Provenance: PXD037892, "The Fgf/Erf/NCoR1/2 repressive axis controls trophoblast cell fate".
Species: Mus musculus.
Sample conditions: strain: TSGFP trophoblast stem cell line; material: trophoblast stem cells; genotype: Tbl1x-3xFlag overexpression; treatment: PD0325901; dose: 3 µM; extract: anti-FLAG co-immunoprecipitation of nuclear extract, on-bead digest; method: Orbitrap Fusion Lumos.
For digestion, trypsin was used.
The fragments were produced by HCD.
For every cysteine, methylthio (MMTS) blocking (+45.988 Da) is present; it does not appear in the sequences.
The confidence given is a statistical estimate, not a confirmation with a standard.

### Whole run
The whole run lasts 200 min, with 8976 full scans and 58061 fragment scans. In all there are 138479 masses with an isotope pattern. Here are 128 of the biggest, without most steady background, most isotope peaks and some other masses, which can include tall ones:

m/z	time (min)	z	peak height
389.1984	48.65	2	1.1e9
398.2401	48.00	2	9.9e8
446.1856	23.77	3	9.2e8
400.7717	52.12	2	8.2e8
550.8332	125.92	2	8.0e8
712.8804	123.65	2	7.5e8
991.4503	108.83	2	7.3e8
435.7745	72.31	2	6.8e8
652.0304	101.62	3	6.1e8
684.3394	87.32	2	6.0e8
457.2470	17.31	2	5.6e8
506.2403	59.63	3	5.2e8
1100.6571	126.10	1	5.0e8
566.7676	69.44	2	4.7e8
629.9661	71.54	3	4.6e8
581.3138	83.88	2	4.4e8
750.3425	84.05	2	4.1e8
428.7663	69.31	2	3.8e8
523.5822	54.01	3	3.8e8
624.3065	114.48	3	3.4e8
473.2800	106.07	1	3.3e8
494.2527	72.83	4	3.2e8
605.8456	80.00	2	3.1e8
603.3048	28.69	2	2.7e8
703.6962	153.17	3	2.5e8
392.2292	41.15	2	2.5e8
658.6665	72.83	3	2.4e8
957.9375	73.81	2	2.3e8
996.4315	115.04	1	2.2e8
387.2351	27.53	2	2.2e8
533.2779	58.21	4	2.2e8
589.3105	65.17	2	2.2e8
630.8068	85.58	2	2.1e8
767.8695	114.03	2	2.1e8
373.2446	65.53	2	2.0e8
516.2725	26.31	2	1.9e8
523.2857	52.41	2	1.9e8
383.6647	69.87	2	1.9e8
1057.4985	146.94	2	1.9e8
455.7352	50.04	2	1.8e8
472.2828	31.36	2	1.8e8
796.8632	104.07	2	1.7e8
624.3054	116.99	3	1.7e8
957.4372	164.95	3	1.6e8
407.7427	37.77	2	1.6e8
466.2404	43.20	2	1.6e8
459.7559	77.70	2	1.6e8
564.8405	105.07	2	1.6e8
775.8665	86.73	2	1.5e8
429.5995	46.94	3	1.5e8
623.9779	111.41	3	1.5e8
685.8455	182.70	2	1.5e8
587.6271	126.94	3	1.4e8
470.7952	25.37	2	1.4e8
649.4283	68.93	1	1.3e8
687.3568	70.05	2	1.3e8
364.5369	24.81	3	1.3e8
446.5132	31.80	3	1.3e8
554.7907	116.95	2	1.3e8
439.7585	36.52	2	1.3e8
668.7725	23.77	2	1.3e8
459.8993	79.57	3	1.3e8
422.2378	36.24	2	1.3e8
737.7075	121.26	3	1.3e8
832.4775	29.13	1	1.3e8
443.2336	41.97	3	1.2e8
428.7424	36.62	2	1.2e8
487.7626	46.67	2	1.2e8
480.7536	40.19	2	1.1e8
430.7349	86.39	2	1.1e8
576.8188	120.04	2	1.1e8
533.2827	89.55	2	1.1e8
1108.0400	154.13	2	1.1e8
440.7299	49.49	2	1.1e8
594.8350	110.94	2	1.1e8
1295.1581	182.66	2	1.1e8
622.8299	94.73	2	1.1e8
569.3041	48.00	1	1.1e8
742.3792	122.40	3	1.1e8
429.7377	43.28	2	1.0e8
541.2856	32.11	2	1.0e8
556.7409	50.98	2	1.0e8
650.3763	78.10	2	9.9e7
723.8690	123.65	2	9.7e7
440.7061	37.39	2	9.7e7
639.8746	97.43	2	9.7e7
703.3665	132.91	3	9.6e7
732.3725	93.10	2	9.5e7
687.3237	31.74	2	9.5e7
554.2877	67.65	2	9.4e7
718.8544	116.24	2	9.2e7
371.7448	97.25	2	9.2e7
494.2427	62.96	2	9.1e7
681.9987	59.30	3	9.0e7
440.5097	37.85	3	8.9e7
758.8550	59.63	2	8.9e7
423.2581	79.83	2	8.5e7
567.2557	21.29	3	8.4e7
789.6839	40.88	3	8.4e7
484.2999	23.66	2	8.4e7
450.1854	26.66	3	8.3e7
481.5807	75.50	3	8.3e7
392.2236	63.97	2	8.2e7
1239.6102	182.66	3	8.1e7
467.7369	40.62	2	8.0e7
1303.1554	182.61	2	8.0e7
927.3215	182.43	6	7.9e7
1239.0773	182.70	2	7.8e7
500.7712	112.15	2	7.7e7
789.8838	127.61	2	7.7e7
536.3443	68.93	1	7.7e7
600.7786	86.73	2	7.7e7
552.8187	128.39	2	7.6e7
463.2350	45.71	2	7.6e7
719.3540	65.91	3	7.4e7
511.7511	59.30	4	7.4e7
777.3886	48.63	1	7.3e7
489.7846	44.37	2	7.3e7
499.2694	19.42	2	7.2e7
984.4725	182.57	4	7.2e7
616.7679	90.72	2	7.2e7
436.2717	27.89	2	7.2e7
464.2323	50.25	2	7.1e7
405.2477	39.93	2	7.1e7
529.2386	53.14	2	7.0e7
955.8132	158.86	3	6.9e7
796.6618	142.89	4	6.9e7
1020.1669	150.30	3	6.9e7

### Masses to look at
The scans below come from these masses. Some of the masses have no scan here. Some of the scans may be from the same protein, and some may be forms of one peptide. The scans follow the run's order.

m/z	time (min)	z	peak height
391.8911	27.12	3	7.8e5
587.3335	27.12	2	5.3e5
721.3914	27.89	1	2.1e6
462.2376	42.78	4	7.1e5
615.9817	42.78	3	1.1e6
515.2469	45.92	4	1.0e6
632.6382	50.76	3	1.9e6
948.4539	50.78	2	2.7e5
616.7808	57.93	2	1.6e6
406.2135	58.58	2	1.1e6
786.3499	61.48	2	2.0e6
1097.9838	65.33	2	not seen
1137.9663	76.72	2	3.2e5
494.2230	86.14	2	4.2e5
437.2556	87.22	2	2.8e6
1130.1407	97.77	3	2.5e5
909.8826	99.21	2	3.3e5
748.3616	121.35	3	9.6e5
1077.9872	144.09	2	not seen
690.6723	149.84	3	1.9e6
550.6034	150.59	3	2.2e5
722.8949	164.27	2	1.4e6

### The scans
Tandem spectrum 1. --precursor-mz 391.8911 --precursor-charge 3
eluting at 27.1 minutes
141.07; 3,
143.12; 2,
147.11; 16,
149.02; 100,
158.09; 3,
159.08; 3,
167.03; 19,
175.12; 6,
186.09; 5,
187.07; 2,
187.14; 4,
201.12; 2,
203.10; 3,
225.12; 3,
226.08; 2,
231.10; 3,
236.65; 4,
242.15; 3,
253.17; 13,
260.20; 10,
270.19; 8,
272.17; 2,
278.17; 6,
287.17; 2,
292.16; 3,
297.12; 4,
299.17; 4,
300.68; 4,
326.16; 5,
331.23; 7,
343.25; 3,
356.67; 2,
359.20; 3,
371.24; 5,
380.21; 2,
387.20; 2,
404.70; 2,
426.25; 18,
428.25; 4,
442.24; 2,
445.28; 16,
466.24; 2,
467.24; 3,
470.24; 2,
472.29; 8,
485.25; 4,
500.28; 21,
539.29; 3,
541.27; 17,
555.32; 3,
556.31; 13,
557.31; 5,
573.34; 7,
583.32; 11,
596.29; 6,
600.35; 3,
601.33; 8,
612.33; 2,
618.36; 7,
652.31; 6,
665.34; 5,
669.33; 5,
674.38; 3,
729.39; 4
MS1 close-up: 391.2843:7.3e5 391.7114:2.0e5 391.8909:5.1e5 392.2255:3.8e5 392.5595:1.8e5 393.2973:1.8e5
Candidate peptides: {"LRTETQNALK": "99%"}
Interpreted peaks: 147.11 (y1) | 253.17 (b2-NH3) | 260.20 (y2) | 270.19 (b2) | 287.17 (y5++) | 292.16 (b5-H2O++) | 299.17 (internal-NAL) | 331.23 (y3) | 343.25 (a3) | 371.24 (b3) | 387.20 (internal-RTE) | 428.25 (y4-NH3) | 445.28 (y4) | 472.29 (a4) | 500.28 (b4) | 556.31 (y5-NH3) | 573.34 (y5) | 583.32 (b5-H2O) | 601.33 (b5) | 674.38 (y6) | 729.39 (b6)

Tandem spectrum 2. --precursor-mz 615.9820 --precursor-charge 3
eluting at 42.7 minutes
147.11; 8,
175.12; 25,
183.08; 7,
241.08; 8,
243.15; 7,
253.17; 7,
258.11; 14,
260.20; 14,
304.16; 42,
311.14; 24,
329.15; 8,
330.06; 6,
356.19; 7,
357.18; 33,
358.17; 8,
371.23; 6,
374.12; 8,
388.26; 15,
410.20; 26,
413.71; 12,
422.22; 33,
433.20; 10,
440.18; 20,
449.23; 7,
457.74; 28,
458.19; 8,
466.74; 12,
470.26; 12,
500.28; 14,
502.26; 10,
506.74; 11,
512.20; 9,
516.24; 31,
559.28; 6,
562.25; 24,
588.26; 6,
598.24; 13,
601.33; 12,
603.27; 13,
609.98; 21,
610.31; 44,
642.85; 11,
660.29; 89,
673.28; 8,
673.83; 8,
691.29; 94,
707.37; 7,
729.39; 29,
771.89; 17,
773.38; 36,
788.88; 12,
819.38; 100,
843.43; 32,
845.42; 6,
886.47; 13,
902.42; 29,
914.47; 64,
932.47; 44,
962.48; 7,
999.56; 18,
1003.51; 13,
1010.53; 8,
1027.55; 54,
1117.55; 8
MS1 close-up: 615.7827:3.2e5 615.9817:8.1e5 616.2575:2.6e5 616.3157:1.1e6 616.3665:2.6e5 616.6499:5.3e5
Compared with scan 1, this peptide measures about 672.27 Da heavier. Recurring here: scan 1's b4, b5 and b6. Shifted by that mass: that scan's y1 to 819.38 (y6 here), y2 to 932.47 (y7 here), y3 to 1003.51 (y8 here), y4 to 1117.55 (y9 here).
Candidate peptides: {"LRTETQNALKEEEER": "99%"}
Interpreted peaks: 175.12 (y1) | 253.17 (b2-NH3) | 304.16 (y2) | 356.19 (b6-H2O++) | 371.23 (internal-LKE) | 410.20 (y6++) | 413.71 (b7-NH3++) | 422.22 (b7++) | 433.20 (y3) | 449.23 (b8-NH3++) | 457.74 (b8++) | 466.74 (y7++) | 500.28 (b4) | 502.26 (y8++) | 559.28 (y9++) | 562.25 (y4) | 601.33 (b5) | 609.98 (precursor-H2O+++) | 610.31 (precursor-NH3+++) | 642.85 (b11++) | 673.28 (y5-H2O) | 673.83 (y11++) | 691.29 (y5) | 707.37 (b12++) | 729.39 (b6) | 771.89 (b13++) | 788.88 (y13++) | 819.38 (y6) | 843.43 (b7) | 886.47 (a8) | 914.47 (b8) | 932.47 (y7) | 999.56 (a9) | 1003.51 (y8) | 1010.53 (b9-NH3) | 1027.55 (b9) | 1117.55 (y9)

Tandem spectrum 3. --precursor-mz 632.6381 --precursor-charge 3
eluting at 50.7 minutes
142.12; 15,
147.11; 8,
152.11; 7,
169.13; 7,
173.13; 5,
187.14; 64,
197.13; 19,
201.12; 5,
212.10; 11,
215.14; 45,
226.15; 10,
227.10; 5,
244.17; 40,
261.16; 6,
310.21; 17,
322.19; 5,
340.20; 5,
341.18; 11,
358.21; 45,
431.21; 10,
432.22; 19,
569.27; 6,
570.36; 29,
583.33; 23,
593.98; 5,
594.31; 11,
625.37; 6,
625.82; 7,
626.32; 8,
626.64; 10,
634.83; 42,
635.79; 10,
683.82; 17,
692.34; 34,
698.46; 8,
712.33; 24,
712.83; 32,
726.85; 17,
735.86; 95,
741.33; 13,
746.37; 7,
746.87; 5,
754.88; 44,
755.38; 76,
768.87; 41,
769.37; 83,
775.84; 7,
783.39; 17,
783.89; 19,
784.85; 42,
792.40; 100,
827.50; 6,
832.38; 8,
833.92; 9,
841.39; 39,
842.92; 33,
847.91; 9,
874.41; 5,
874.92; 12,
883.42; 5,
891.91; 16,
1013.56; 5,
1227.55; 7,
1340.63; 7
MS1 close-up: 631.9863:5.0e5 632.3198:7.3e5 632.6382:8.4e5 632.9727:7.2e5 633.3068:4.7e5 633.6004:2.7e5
Candidate peptides: {"LTLSDGES[+79.9663]GEEKPTKPK": "95%"}
Interpreted peaks: 147.11 (y1) | 173.13 (internal-LS-CO) | 187.14 (a2) | 197.13 (b2-H2O) | 201.12 (internal-LS) | 215.14 (b2) | 226.15 (y2-H2O) | 244.17 (y2) | 310.21 (b3-H2O) | 570.36 (y5) | 634.83 (y12-H3PO4++) | 683.82 (y12++) | 692.34 (y13-H3PO4++) | 698.46 (y6) | 735.86 (y14-H3PO4++) | 741.33 (y13++) | 775.84 (y14-H2O++) | 784.85 (y14++) | 792.40 (y15-H3PO4++) | 827.50 (y7) | 832.38 (y15-H2O++) | 841.39 (y15++) | 842.92 (y16-H3PO4++) | 891.91 (y16++) | 1013.56 (y9)

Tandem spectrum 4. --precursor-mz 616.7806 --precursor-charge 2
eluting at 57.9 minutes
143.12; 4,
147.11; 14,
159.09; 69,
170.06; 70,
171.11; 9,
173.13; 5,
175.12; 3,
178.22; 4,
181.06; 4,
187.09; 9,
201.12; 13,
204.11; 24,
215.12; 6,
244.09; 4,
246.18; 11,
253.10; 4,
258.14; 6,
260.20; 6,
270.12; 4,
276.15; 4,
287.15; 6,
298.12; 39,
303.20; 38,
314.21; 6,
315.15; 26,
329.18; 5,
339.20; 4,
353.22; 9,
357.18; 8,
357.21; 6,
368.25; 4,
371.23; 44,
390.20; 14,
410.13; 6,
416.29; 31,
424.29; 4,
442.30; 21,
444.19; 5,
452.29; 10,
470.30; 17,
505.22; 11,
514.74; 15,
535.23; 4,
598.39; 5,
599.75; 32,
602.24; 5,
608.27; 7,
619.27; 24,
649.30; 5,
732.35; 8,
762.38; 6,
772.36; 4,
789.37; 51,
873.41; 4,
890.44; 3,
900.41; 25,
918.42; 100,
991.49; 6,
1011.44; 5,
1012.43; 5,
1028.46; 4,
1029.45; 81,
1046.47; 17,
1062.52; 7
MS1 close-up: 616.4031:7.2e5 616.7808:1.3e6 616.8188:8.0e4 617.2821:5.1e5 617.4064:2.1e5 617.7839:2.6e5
Candidate peptides: {"WQEGLNDNEK": "99%"}
Interpreted peaks: 147.11 (y1) | 159.09 (Imm-W) | 244.09 (internal-NE) | 258.14 (y2-H2O) | 276.15 (y2) | 287.15 (a2) | 298.12 (b2-NH3) | 315.15 (b2) | 390.20 (y3) | 444.19 (b3) | 505.22 (y4) | 514.74 (y9-H2O++) | 602.24 (y5-NH3) | 608.27 (precursor-NH3++) | 619.27 (y5) | 732.35 (y6) | 789.37 (y7) | 900.41 (y8-H2O) | 918.42 (y8) | 1028.46 (y9-H2O) | 1029.45 (y9-NH3) | 1046.47 (y9)
Probably co-isolated: VAATQLEMQNK/2 at m/z 616.82, with 171.11 (b2) | 649.30 (y5) | 762.38 (y6) | 890.44 (y7) | 991.49 (y8) | 1062.52 (y9)

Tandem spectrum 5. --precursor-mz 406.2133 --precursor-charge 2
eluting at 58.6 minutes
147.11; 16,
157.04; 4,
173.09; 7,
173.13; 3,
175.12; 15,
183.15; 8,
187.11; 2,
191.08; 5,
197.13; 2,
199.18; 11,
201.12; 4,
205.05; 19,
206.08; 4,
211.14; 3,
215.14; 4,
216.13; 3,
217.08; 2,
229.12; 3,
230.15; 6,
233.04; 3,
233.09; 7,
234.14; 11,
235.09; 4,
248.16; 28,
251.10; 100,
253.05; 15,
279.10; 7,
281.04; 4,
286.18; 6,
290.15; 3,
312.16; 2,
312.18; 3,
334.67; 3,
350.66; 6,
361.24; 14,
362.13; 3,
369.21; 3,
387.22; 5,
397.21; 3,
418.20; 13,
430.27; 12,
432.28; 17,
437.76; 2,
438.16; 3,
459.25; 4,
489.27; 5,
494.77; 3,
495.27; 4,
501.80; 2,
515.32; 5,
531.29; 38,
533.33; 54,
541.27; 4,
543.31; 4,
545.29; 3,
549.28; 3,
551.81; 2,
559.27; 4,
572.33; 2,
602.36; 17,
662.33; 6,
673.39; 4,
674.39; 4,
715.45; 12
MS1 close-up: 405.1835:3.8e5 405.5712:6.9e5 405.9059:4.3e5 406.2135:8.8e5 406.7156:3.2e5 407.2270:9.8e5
Candidate peptides: {"DYTALTK": "99%"}
Interpreted peaks: 147.11 (y1) | 173.09 (internal-TA) | 197.13 (internal-LT-H2O) | 215.14 (internal-LT) | 230.15 (y2-H2O) | 248.16 (y2) | 251.10 (a2) | 279.10 (b2) | 286.18 (internal-TAL) | 361.24 (y3) | 362.13 (b3-H2O) | 387.22 (internal-TALT) | 397.21 (precursor-H2O++) | 432.28 (y4) | 515.32 (y5-H2O) | 533.33 (y5)

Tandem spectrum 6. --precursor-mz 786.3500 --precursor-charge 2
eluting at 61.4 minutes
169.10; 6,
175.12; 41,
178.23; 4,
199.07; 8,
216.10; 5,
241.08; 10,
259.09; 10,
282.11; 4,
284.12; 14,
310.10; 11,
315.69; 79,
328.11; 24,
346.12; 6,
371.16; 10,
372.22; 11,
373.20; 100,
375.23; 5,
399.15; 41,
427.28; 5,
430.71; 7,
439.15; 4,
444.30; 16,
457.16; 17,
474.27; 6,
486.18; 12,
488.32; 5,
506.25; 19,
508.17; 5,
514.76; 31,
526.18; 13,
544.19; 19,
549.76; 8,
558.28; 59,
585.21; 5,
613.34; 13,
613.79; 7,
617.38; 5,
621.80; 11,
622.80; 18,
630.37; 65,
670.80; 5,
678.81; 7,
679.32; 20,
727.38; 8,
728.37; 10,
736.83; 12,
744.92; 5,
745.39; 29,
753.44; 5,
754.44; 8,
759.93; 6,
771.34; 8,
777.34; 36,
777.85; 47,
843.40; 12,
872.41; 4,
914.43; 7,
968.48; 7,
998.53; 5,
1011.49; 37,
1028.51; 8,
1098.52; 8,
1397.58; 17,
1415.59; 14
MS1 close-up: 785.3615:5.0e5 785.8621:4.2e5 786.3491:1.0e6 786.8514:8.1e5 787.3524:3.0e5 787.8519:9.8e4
Candidate peptides: {"[-17.0265]-QSEESPADDGELRR": "99%"}
Interpreted peaks: 169.10 (internal-PA) | 175.12 (y1) | 199.07 (b2) | 241.08 (internal-EE-H2O) | 259.09 (internal-EE) | 284.12 (internal-PAD) | 310.10 (b3-H2O) | 328.11 (b3) | 346.12 (internal-SEE) | 371.16 (internal-SPAD) | 399.15 (internal-PADD) | 427.28 (y3-NH3) | 430.71 (y7++) | 439.15 (b4-H2O) | 444.30 (y3) | 457.16 (b4) | 506.25 (y9-NH3++) | 514.76 (y9++) | 526.18 (b5-H2O) | 544.19 (b5) | 549.76 (y10-NH3++) | 558.28 (y10++) | 585.21 (internal-PADDGE) | 613.34 (y5-NH3) | 613.79 (y11-H2O++) | 622.80 (y11++) | 630.37 (y5) | 727.38 (y6-H2O) | 728.37 (y6-NH3) | 745.39 (y6) | 777.34 (precursor-H2O++) | 777.85 (precursor-H2O++ M+1) | 843.40 (y7-NH3) | 914.43 (y8-NH3) | 1011.49 (y9-NH3) | 1028.51 (y9) | 1098.52 (y10-NH3) | 1397.58 (b13)

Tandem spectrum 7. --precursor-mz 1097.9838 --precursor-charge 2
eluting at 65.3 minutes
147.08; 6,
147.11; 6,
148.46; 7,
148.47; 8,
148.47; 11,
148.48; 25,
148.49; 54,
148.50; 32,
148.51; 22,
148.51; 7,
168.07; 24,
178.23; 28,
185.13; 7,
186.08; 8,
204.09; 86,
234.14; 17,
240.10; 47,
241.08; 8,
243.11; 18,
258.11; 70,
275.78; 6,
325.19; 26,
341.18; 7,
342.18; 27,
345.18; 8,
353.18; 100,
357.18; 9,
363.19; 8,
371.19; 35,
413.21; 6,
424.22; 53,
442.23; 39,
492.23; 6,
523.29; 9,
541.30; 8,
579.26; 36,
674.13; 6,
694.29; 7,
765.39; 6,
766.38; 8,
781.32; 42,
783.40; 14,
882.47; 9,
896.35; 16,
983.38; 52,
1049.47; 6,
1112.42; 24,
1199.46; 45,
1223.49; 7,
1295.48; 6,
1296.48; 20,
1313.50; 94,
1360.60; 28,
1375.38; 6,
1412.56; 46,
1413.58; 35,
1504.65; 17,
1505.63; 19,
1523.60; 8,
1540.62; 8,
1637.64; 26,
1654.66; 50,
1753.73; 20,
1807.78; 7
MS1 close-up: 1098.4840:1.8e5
Candidate peptides: {"EQLAVNQVNSESDSDSEESK": "99%"}
Interpreted peaks: 147.11 (y1) | 185.13 (internal-LA) | 234.14 (y2) | 240.10 (b2-H2O) | 241.08 (b2-NH3) | 243.11 (internal-NQ) | 258.11 (b2) | 342.18 (internal-VNQ) | 345.18 (y3-H2O) | 353.18 (b3-H2O) | 363.19 (y3) | 371.19 (b3) | 413.21 (internal-AVNQ) | 424.22 (b4-H2O) | 442.23 (b4) | 492.23 (y4) | 523.29 (b5-H2O) | 541.30 (b5) | 579.26 (y5) | 694.29 (y6) | 765.39 (b7-H2O) | 766.38 (b7-NH3) | 781.32 (y7) | 783.40 (b7) | 882.47 (b8) | 896.35 (y8) | 983.38 (y9) | 1112.42 (y10) | 1199.46 (y11) | 1295.48 (y12-H2O) | 1296.48 (y12-NH3) | 1313.50 (y12) | 1412.56 (y13) | 1523.60 (y14-NH3) | 1540.62 (y14) | 1637.64 (y15-NH3) | 1654.66 (y15) | 1753.73 (y16)

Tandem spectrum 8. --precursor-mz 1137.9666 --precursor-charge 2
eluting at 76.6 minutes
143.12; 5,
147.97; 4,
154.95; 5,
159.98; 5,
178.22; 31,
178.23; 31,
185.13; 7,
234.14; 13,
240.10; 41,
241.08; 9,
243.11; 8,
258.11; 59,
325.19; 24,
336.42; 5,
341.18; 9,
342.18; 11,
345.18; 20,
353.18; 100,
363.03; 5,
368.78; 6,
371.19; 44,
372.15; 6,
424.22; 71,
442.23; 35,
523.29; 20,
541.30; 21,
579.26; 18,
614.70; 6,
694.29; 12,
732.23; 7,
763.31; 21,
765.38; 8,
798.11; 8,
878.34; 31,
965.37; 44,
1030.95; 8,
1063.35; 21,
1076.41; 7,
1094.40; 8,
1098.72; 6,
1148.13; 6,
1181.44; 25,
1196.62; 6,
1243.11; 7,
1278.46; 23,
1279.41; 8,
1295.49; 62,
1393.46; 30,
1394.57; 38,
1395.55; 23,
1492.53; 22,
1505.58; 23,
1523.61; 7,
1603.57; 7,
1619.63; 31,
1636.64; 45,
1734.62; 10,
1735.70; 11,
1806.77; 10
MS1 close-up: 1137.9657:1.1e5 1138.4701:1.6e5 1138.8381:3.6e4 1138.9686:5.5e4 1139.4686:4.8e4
Relative to scan 7, this peptide measures about 79.97 Da heavier. Shared peaks include that scan's b2, b3, b4, b5, y2, y5 and y6. Moved by the same mass: that scan's y9 to 1063.35, y11 to 1279.41, y12 to 1393.46, y13 to 1492.53, y15 to 1734.62.
Candidate peptides: {"EQLAVNQVNSESDS[+79.9663]DSEESK": "98%"}
Interpreted peaks: 185.13 (internal-LA) | 234.14 (y2) | 240.10 (b2-H2O) | 241.08 (b2-NH3) | 243.11 (internal-NQ) | 258.11 (b2) | 342.18 (internal-VNQ) | 345.18 (y3-H2O) | 353.18 (b3-H2O) | 371.19 (b3) | 424.22 (b4-H2O) | 442.23 (b4) | 523.29 (b5-H2O) | 541.30 (b5) | 579.26 (y5) | 694.29 (y6) | 763.31 (y7-H3PO4) | 765.38 (b7-H2O) | 878.34 (y8-H3PO4) | 965.37 (y9-H3PO4) | 1063.35 (y9) | 1181.44 (y11-H3PO4) | 1279.41 (y11) | 1295.49 (y12-H3PO4) | 1393.46 (y12) | 1492.53 (y13) | 1603.57 (y14-NH3) | 1734.62 (y15) | 1806.77 (y17-H3PO4)

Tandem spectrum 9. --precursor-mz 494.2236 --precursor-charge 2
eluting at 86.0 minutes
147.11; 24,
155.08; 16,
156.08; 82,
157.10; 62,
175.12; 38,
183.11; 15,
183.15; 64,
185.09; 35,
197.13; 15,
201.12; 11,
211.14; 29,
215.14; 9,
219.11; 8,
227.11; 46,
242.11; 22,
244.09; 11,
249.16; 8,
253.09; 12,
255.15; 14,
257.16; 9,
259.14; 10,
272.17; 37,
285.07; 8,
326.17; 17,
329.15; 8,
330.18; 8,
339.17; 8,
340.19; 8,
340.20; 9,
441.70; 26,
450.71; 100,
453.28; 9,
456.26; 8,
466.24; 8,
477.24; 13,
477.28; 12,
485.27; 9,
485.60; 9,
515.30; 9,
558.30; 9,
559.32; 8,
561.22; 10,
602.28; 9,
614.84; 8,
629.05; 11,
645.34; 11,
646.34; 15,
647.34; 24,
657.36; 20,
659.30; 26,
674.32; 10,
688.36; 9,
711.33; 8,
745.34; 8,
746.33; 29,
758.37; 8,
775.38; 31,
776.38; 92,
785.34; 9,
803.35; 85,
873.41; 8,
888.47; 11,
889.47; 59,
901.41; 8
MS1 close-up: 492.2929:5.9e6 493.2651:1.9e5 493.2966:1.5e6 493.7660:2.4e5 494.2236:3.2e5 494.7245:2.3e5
Candidate peptides: {"SPGSGCILAH": "99%"}
Interpreted peaks: 155.08 (internal-PG) | 156.08 (y1) | 157.10 (a2) | 185.09 (b2) | 227.11 (y2) | 242.11 (b3) | 329.15 (b4) | 340.20 (y3) | 441.70 (y9-H2O++) | 450.71 (y9++) | 453.28 (y4) | 561.22 (internal-PGSGCI) | 602.28 (y5) | 659.30 (y6) | 746.33 (y7) | 785.34 (y8-H2O) | 803.35 (y8)

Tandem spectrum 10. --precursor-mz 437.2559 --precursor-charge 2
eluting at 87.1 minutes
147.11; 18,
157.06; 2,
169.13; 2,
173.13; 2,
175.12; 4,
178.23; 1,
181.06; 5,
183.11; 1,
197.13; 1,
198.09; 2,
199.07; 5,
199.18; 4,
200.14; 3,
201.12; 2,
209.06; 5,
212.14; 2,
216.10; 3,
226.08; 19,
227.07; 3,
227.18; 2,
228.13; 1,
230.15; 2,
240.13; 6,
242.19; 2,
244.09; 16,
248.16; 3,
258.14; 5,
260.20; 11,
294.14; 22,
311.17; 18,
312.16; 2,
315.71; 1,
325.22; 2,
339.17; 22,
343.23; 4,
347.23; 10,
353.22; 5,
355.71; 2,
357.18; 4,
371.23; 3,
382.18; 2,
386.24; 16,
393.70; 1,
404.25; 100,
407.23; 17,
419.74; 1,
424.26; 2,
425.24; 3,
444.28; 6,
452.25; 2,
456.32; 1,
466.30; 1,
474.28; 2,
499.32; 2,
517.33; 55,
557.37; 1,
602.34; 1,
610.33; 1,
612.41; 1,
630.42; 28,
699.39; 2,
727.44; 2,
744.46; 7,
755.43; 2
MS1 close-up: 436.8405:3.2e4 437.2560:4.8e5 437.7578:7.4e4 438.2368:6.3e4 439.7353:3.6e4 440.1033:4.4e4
Candidate peptides: {"ENLLGSIK": "99%"}
Interpreted peaks: 147.11 (y1) | 173.13 (internal-SI-CO) | 183.11 (internal-SI-H2O) | 199.18 (internal-LL-CO) | 200.14 (internal-NL-CO) | 201.12 (internal-SI) | 216.10 (a2) | 226.08 (b2-H2O) | 227.07 (b2-NH3) | 227.18 (internal-LL) | 228.13 (internal-NL) | 240.13 (internal-LGS-H2O) | 242.19 (y2-H2O) | 244.09 (b2) | 258.14 (internal-LGS) | 260.20 (y2) | 315.71 (y6++) | 339.17 (b3-H2O) | 347.23 (y3) | 357.18 (b3) | 371.23 (internal-LLGS) | 386.24 (y4-H2O) | 404.25 (y4) | 452.25 (b4-H2O) | 499.32 (y5-H2O) | 517.33 (y5) | 612.41 (y6-H2O) | 630.42 (y6) | 727.44 (y7-NH3) | 744.46 (y7)

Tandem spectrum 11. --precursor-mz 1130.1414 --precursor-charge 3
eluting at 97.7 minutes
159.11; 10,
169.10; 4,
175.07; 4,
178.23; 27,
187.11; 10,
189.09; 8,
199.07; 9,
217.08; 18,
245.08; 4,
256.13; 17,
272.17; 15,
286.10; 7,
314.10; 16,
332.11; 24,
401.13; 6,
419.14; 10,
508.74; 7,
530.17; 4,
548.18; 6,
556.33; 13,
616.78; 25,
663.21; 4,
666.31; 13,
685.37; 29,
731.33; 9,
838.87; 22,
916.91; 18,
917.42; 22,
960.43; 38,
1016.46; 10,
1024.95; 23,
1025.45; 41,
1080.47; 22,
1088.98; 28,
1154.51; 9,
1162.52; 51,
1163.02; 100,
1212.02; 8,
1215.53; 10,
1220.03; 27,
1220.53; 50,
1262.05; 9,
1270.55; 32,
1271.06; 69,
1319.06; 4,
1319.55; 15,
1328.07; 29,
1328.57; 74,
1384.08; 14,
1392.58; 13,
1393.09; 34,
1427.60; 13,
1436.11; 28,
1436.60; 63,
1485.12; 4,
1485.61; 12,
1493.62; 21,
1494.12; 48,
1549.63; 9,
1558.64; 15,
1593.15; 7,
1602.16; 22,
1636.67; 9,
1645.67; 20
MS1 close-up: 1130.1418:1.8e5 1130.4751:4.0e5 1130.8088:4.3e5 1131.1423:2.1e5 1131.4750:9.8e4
Candidate peptides: {"VSSEDSEDTDFQESGVSEEVSESEDEQRPR": "99%"}
Interpreted peaks: 159.11 (a2) | 169.10 (b2-H2O) | 175.07 (internal-SS) | 187.11 (b2) | 189.09 (internal-SE-CO) | 199.07 (internal-SE-H2O) | 217.08 (internal-SE) | 245.08 (internal-ED) | 256.13 (b3-H2O) | 272.17 (y2) | 314.10 (internal-SED-H2O) | 332.11 (internal-SED) | 419.14 (internal-SSED) | 508.74 (y8++) | 556.33 (y4) | 616.78 (y10++) | 666.31 (y11++) | 685.37 (y5) | 838.87 (y14++) | 916.91 (y16++) | 917.42 (y16++ M+1) | 960.43 (y17++) | 1024.95 (y18++) | 1025.45 (y18++ M+1) | 1080.47 (y19-NH3++) | 1088.98 (y19++) | 1162.52 (y20++) | 1163.02 (y20++ M+1) | 1215.53 (y10-NH3) | 1220.03 (y21++) | 1220.53 (y21++ M+1) | 1262.05 (y22-NH3++) | 1270.55 (y22++) | 1271.06 (y22++ M+1) | 1319.06 (y23-H2O++) | 1319.55 (y23-NH3++) | 1328.07 (y23++) | 1328.57 (y23++ M+1) | 1384.08 (y24-NH3++) | 1392.58 (y24++) | 1393.09 (y24++ M+1) | 1427.60 (y25-NH3++) | 1436.11 (y25++) | 1436.60 (y25++ M+1) | 1485.12 (y26-NH3++) | 1485.61 (y26-NH3++ M+1) | 1493.62 (y26++) | 1494.12 (y26++ M+1) | 1549.63 (y27-NH3++) | 1593.15 (y28-NH3++) | 1636.67 (y29-NH3++)

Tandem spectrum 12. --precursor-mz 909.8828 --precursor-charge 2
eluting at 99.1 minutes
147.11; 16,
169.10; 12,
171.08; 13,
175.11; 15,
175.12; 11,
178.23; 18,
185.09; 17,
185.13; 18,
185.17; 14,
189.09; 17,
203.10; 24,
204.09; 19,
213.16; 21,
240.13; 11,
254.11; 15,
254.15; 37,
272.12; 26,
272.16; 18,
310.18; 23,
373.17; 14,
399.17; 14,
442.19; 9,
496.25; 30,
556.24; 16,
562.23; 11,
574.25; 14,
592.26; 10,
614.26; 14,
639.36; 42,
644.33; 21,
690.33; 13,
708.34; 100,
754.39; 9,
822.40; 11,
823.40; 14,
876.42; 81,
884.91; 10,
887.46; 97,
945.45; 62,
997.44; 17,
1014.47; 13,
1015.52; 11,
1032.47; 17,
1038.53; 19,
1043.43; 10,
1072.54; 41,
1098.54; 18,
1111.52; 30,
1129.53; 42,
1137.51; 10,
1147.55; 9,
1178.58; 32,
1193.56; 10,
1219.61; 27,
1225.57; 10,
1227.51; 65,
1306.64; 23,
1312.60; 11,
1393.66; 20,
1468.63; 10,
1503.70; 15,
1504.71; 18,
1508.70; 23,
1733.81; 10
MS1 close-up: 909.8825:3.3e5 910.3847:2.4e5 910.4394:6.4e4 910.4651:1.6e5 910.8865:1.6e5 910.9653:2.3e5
Candidate peptides: {"TTSTSNPSS[+79.9663]PAPDWYK": "99%"}
Interpreted peaks: 147.11 (y1) | 169.10 (internal-PA) | 171.08 (internal-TS-H2O) | 175.11 (a2) | 185.09 (b2-H2O) | 189.09 (internal-TS) | 203.10 (b2) | 272.12 (b3-H2O) | 310.18 (y2) | 373.17 (b4-H2O) | 399.17 (internal-PDW) | 496.25 (y3) | 562.23 (internal-PDWY) | 574.25 (b6-H2O) | 592.26 (b6) | 614.26 (y10++) | 690.33 (y5-H2O) | 708.34 (y5) | 876.42 (y7) | 945.45 (y8-H3PO4) | 1032.47 (y9-H3PO4) | 1043.43 (y8) | 1129.53 (y10-H3PO4) | 1227.51 (y10)

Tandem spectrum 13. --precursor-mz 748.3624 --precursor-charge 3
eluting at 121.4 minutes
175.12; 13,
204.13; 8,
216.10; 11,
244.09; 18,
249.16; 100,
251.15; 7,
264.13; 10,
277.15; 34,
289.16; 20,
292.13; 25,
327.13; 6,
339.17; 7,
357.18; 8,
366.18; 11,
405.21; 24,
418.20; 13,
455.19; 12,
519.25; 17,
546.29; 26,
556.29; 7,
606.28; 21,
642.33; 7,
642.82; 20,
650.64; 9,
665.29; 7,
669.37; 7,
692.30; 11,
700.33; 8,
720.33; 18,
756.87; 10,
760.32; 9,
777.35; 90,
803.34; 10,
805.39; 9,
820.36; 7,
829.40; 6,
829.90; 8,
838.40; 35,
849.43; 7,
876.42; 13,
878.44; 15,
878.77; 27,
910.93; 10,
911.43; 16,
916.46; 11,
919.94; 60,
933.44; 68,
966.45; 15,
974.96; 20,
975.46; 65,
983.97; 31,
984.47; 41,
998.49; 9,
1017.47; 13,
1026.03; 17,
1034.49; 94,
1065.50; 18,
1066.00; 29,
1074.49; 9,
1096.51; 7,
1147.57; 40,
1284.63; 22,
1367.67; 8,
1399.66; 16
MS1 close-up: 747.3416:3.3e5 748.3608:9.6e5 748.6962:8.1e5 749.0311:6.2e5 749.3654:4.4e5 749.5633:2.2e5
Candidate peptides: {"LYQYYLDHLTGVGNSTEGGR": "99%"}
Interpreted peaks: 175.12 (y1) | 244.09 (internal-EGG) | 249.16 (a2) | 251.15 (internal-HL) | 264.13 (internal-YQ-CO) | 277.15 (b2) | 289.16 (y3) | 292.13 (internal-YQ) | 327.13 (internal-YY) | 366.18 (internal-LDH) | 405.21 (b3) | 418.20 (y4) | 455.19 (internal-YQY) | 519.25 (y5) | 606.28 (y6) | 642.82 (y13++) | 700.33 (y14++) | 720.33 (y7) | 756.87 (y15++) | 760.32 (y8-NH3) | 777.35 (y8) | 829.40 (y16-H2O++) | 829.90 (y16-NH3++) | 838.40 (y16++) | 876.42 (y9) | 910.93 (y17-H2O++) | 911.43 (y17-NH3++) | 919.94 (y17++) | 933.44 (y10) | 974.96 (y18-H2O++) | 975.46 (y18-NH3++) | 983.97 (y18++) | 984.47 (y18++ M+1) | 1017.47 (y11-NH3) | 1034.49 (y11) | 1065.50 (y19++) | 1066.00 (y19++ M+1) | 1096.51 (b8) | 1147.57 (y12) | 1284.63 (y13) | 1367.67 (b11) | 1399.66 (y14)

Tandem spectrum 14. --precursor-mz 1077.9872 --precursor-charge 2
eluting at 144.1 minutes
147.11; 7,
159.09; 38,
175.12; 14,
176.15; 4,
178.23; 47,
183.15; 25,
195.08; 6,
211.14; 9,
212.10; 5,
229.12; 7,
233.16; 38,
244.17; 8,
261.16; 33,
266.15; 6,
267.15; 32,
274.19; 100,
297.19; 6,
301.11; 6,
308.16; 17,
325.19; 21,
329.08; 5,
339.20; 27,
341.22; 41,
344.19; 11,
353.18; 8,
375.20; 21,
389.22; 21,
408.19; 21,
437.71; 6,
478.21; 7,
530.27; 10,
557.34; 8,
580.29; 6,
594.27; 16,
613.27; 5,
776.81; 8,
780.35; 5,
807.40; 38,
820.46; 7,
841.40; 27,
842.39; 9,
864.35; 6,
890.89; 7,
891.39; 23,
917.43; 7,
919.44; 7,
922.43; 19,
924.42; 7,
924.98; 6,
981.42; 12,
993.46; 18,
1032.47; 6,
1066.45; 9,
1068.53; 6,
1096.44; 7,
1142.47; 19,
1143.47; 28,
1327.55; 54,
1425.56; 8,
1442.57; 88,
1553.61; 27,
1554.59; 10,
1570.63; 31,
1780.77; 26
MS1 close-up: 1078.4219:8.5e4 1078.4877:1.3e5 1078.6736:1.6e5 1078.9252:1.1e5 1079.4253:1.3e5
Candidate peptides: {"FINPIQN[+0.9840]GQCADSTMVDVR": "99%"}
Interpreted peaks: 175.12 (y1) | 183.15 (internal-PI-CO) | 211.14 (internal-PI) | 212.10 (internal-NP) | 233.16 (a2) | 261.16 (b2) | 274.19 (y2) | 301.11 (internal-QN[+0.9840]G) | 325.19 (internal-INP) | 339.20 (internal-PIQ) | 375.20 (b3) | 389.22 (y3) | 776.81 (y14-H2O++) | 807.40 (y7) | 890.89 (y16++) | 922.43 (y8) | 993.46 (y9) | 1142.47 (y10) | 1327.55 (y12) | 1425.56 (y13-NH3) | 1442.57 (y13) | 1553.61 (y14-NH3) | 1570.63 (y14) | 1780.77 (y16)

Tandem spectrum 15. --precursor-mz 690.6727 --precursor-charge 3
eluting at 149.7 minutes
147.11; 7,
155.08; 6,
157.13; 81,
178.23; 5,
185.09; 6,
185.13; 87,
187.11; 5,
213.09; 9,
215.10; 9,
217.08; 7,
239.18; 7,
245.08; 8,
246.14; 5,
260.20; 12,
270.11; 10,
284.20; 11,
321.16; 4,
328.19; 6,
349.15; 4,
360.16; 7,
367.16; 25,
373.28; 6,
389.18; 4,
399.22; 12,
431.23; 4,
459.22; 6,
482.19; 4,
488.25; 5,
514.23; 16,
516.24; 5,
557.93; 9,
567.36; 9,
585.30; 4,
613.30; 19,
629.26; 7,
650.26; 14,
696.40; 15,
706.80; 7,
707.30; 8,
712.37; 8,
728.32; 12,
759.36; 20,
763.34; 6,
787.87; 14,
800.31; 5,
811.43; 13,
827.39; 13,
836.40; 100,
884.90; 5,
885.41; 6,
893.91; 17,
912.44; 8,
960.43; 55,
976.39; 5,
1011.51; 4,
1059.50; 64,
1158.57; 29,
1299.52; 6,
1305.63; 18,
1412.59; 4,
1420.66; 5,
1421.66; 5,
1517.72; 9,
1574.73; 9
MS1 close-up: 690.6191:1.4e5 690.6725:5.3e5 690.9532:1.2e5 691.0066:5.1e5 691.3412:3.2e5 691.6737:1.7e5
Candidate peptides: {"ALVDPGPDFVVCDEGHILK": "99%"}
Interpreted peaks: 147.11 (y1) | 155.08 (internal-PG) | 157.13 (a2) | 185.09 (internal-DP-CO) | 185.13 (b2) | 187.11 (internal-VD-CO) | 213.09 (internal-DP) | 215.10 (internal-VD) | 217.08 (internal-DE-CO) | 245.08 (internal-DE) | 260.20 (y2) | 270.11 (internal-DPG) | 284.20 (b3) | 328.19 (internal-LVD) | 360.16 (internal-PDF) | 367.16 (internal-DPGP) | 373.28 (y3) | 399.22 (b4) | 459.22 (internal-PDFV) | 514.23 (internal-PGPDF) | 567.36 (y5) | 613.30 (internal-PGPDFV) | 696.40 (y6) | 759.36 (y13++) | 787.87 (y14++) | 811.43 (y7) | 827.39 (y15-H2O++) | 836.40 (y15++) | 884.90 (y16-H2O++) | 885.41 (y16-H2O++ M+1) | 893.91 (y16++) | 912.44 (b9) | 960.43 (y8) | 1011.51 (b10) | 1059.50 (y9) | 1158.57 (y10) | 1305.63 (y11) | 1420.66 (y12) | 1421.66 (y12 M+1) | 1517.72 (y13) | 1574.73 (y14)

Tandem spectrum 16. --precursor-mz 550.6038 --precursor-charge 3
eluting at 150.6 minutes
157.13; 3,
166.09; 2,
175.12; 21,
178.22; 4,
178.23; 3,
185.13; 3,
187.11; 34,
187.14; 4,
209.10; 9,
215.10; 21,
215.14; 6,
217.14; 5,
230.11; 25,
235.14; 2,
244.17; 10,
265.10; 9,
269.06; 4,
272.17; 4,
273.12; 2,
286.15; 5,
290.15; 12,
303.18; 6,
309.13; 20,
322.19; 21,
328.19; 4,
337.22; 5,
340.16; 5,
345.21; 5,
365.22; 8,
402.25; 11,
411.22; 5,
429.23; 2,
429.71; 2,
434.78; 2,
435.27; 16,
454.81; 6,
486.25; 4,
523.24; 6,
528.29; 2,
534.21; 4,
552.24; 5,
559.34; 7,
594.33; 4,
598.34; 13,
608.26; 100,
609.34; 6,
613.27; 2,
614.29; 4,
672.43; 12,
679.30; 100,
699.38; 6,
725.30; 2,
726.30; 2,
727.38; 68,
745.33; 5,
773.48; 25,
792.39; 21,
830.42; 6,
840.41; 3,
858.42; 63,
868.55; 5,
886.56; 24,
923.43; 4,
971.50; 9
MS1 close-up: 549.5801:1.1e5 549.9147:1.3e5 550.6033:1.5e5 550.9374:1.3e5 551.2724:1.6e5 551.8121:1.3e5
Candidate peptides: {"AHILYEMLAGCVQR": "99%"}
Interpreted peaks: 157.13 (internal-LA-CO) | 175.12 (y1) | 185.13 (internal-LA) | 209.10 (b2) | 286.15 (y2-NH3) | 303.18 (y2) | 322.19 (b3) | 340.16 (y6++) | 402.25 (y3) | 429.71 (b7++) | 435.27 (b4) | 486.25 (b8++) | 598.34 (b5) | 608.26 (y5) | 679.30 (y6) | 699.38 (a6) | 727.38 (b6) | 792.39 (y7) | 830.42 (a7) | 840.41 (b7-H2O) | 858.42 (b7) | 923.43 (y8) | 971.50 (b8)

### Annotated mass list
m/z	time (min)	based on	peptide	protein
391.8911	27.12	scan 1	LRTETQNALK	Atrx
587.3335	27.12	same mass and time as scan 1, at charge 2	LRTETQNALK	Atrx
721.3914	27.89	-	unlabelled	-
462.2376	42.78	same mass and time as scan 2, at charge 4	LRTETQNALKEEEER	Atrx
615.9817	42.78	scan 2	LRTETQNALKEEEER	Atrx
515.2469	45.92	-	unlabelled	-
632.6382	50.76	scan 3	LTLSDGES[+79.9663]GEEKPTKPK	Atrx
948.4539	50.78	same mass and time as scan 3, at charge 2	LTLSDGES[+79.9663]GEEKPTKPK	Atrx
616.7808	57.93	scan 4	WQEGLNDNEK	Atrx
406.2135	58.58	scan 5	DYTALTK	Atrx
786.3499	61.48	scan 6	[-17.0265]-QSEESPADDGELRR	Atrx
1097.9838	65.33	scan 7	EQLAVNQVNSESDSDSEESK	Atrx
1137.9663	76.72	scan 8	EQLAVNQVNSESDS[+79.9663]DSEESK	Atrx
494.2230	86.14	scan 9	SPGSGCILAH	Atrx
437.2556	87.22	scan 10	ENLLGSIK	Atrx
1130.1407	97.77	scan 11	VSSEDSEDTDFQESGVSEEVSESEDEQRPR	Atrx
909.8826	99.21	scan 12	TTSTSNPSS[+79.9663]PAPDWYK	Atrx
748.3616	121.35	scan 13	LYQYYLDHLTGVGNSTEGGR	Atrx
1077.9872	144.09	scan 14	FINPIQN[+0.9840]GQCADSTMVDVR	Atrx
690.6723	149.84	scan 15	ALVDPGPDFVVCDEGHILK	Atrx
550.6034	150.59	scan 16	AHILYEMLAGCVQR	Atrx
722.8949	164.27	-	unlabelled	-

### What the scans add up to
- Scans 1, 2, 3, 4, 5, 6, 7, 8, 9, 10, 11, 12, 13, 14, 15 and 16: 15 peptides of Transcriptional regulator ATRX (Atrx, Q61687). These scans cover residues 1286-1319, 1332-1348, 1361-1390, 1474-1488, 1570-1579, 1626-1635, 1692-1710, 1752-1759, 1765-1783, 1789-1802, 1804-1810, 1831-1850 and 1971-1986 of its 2476 residues.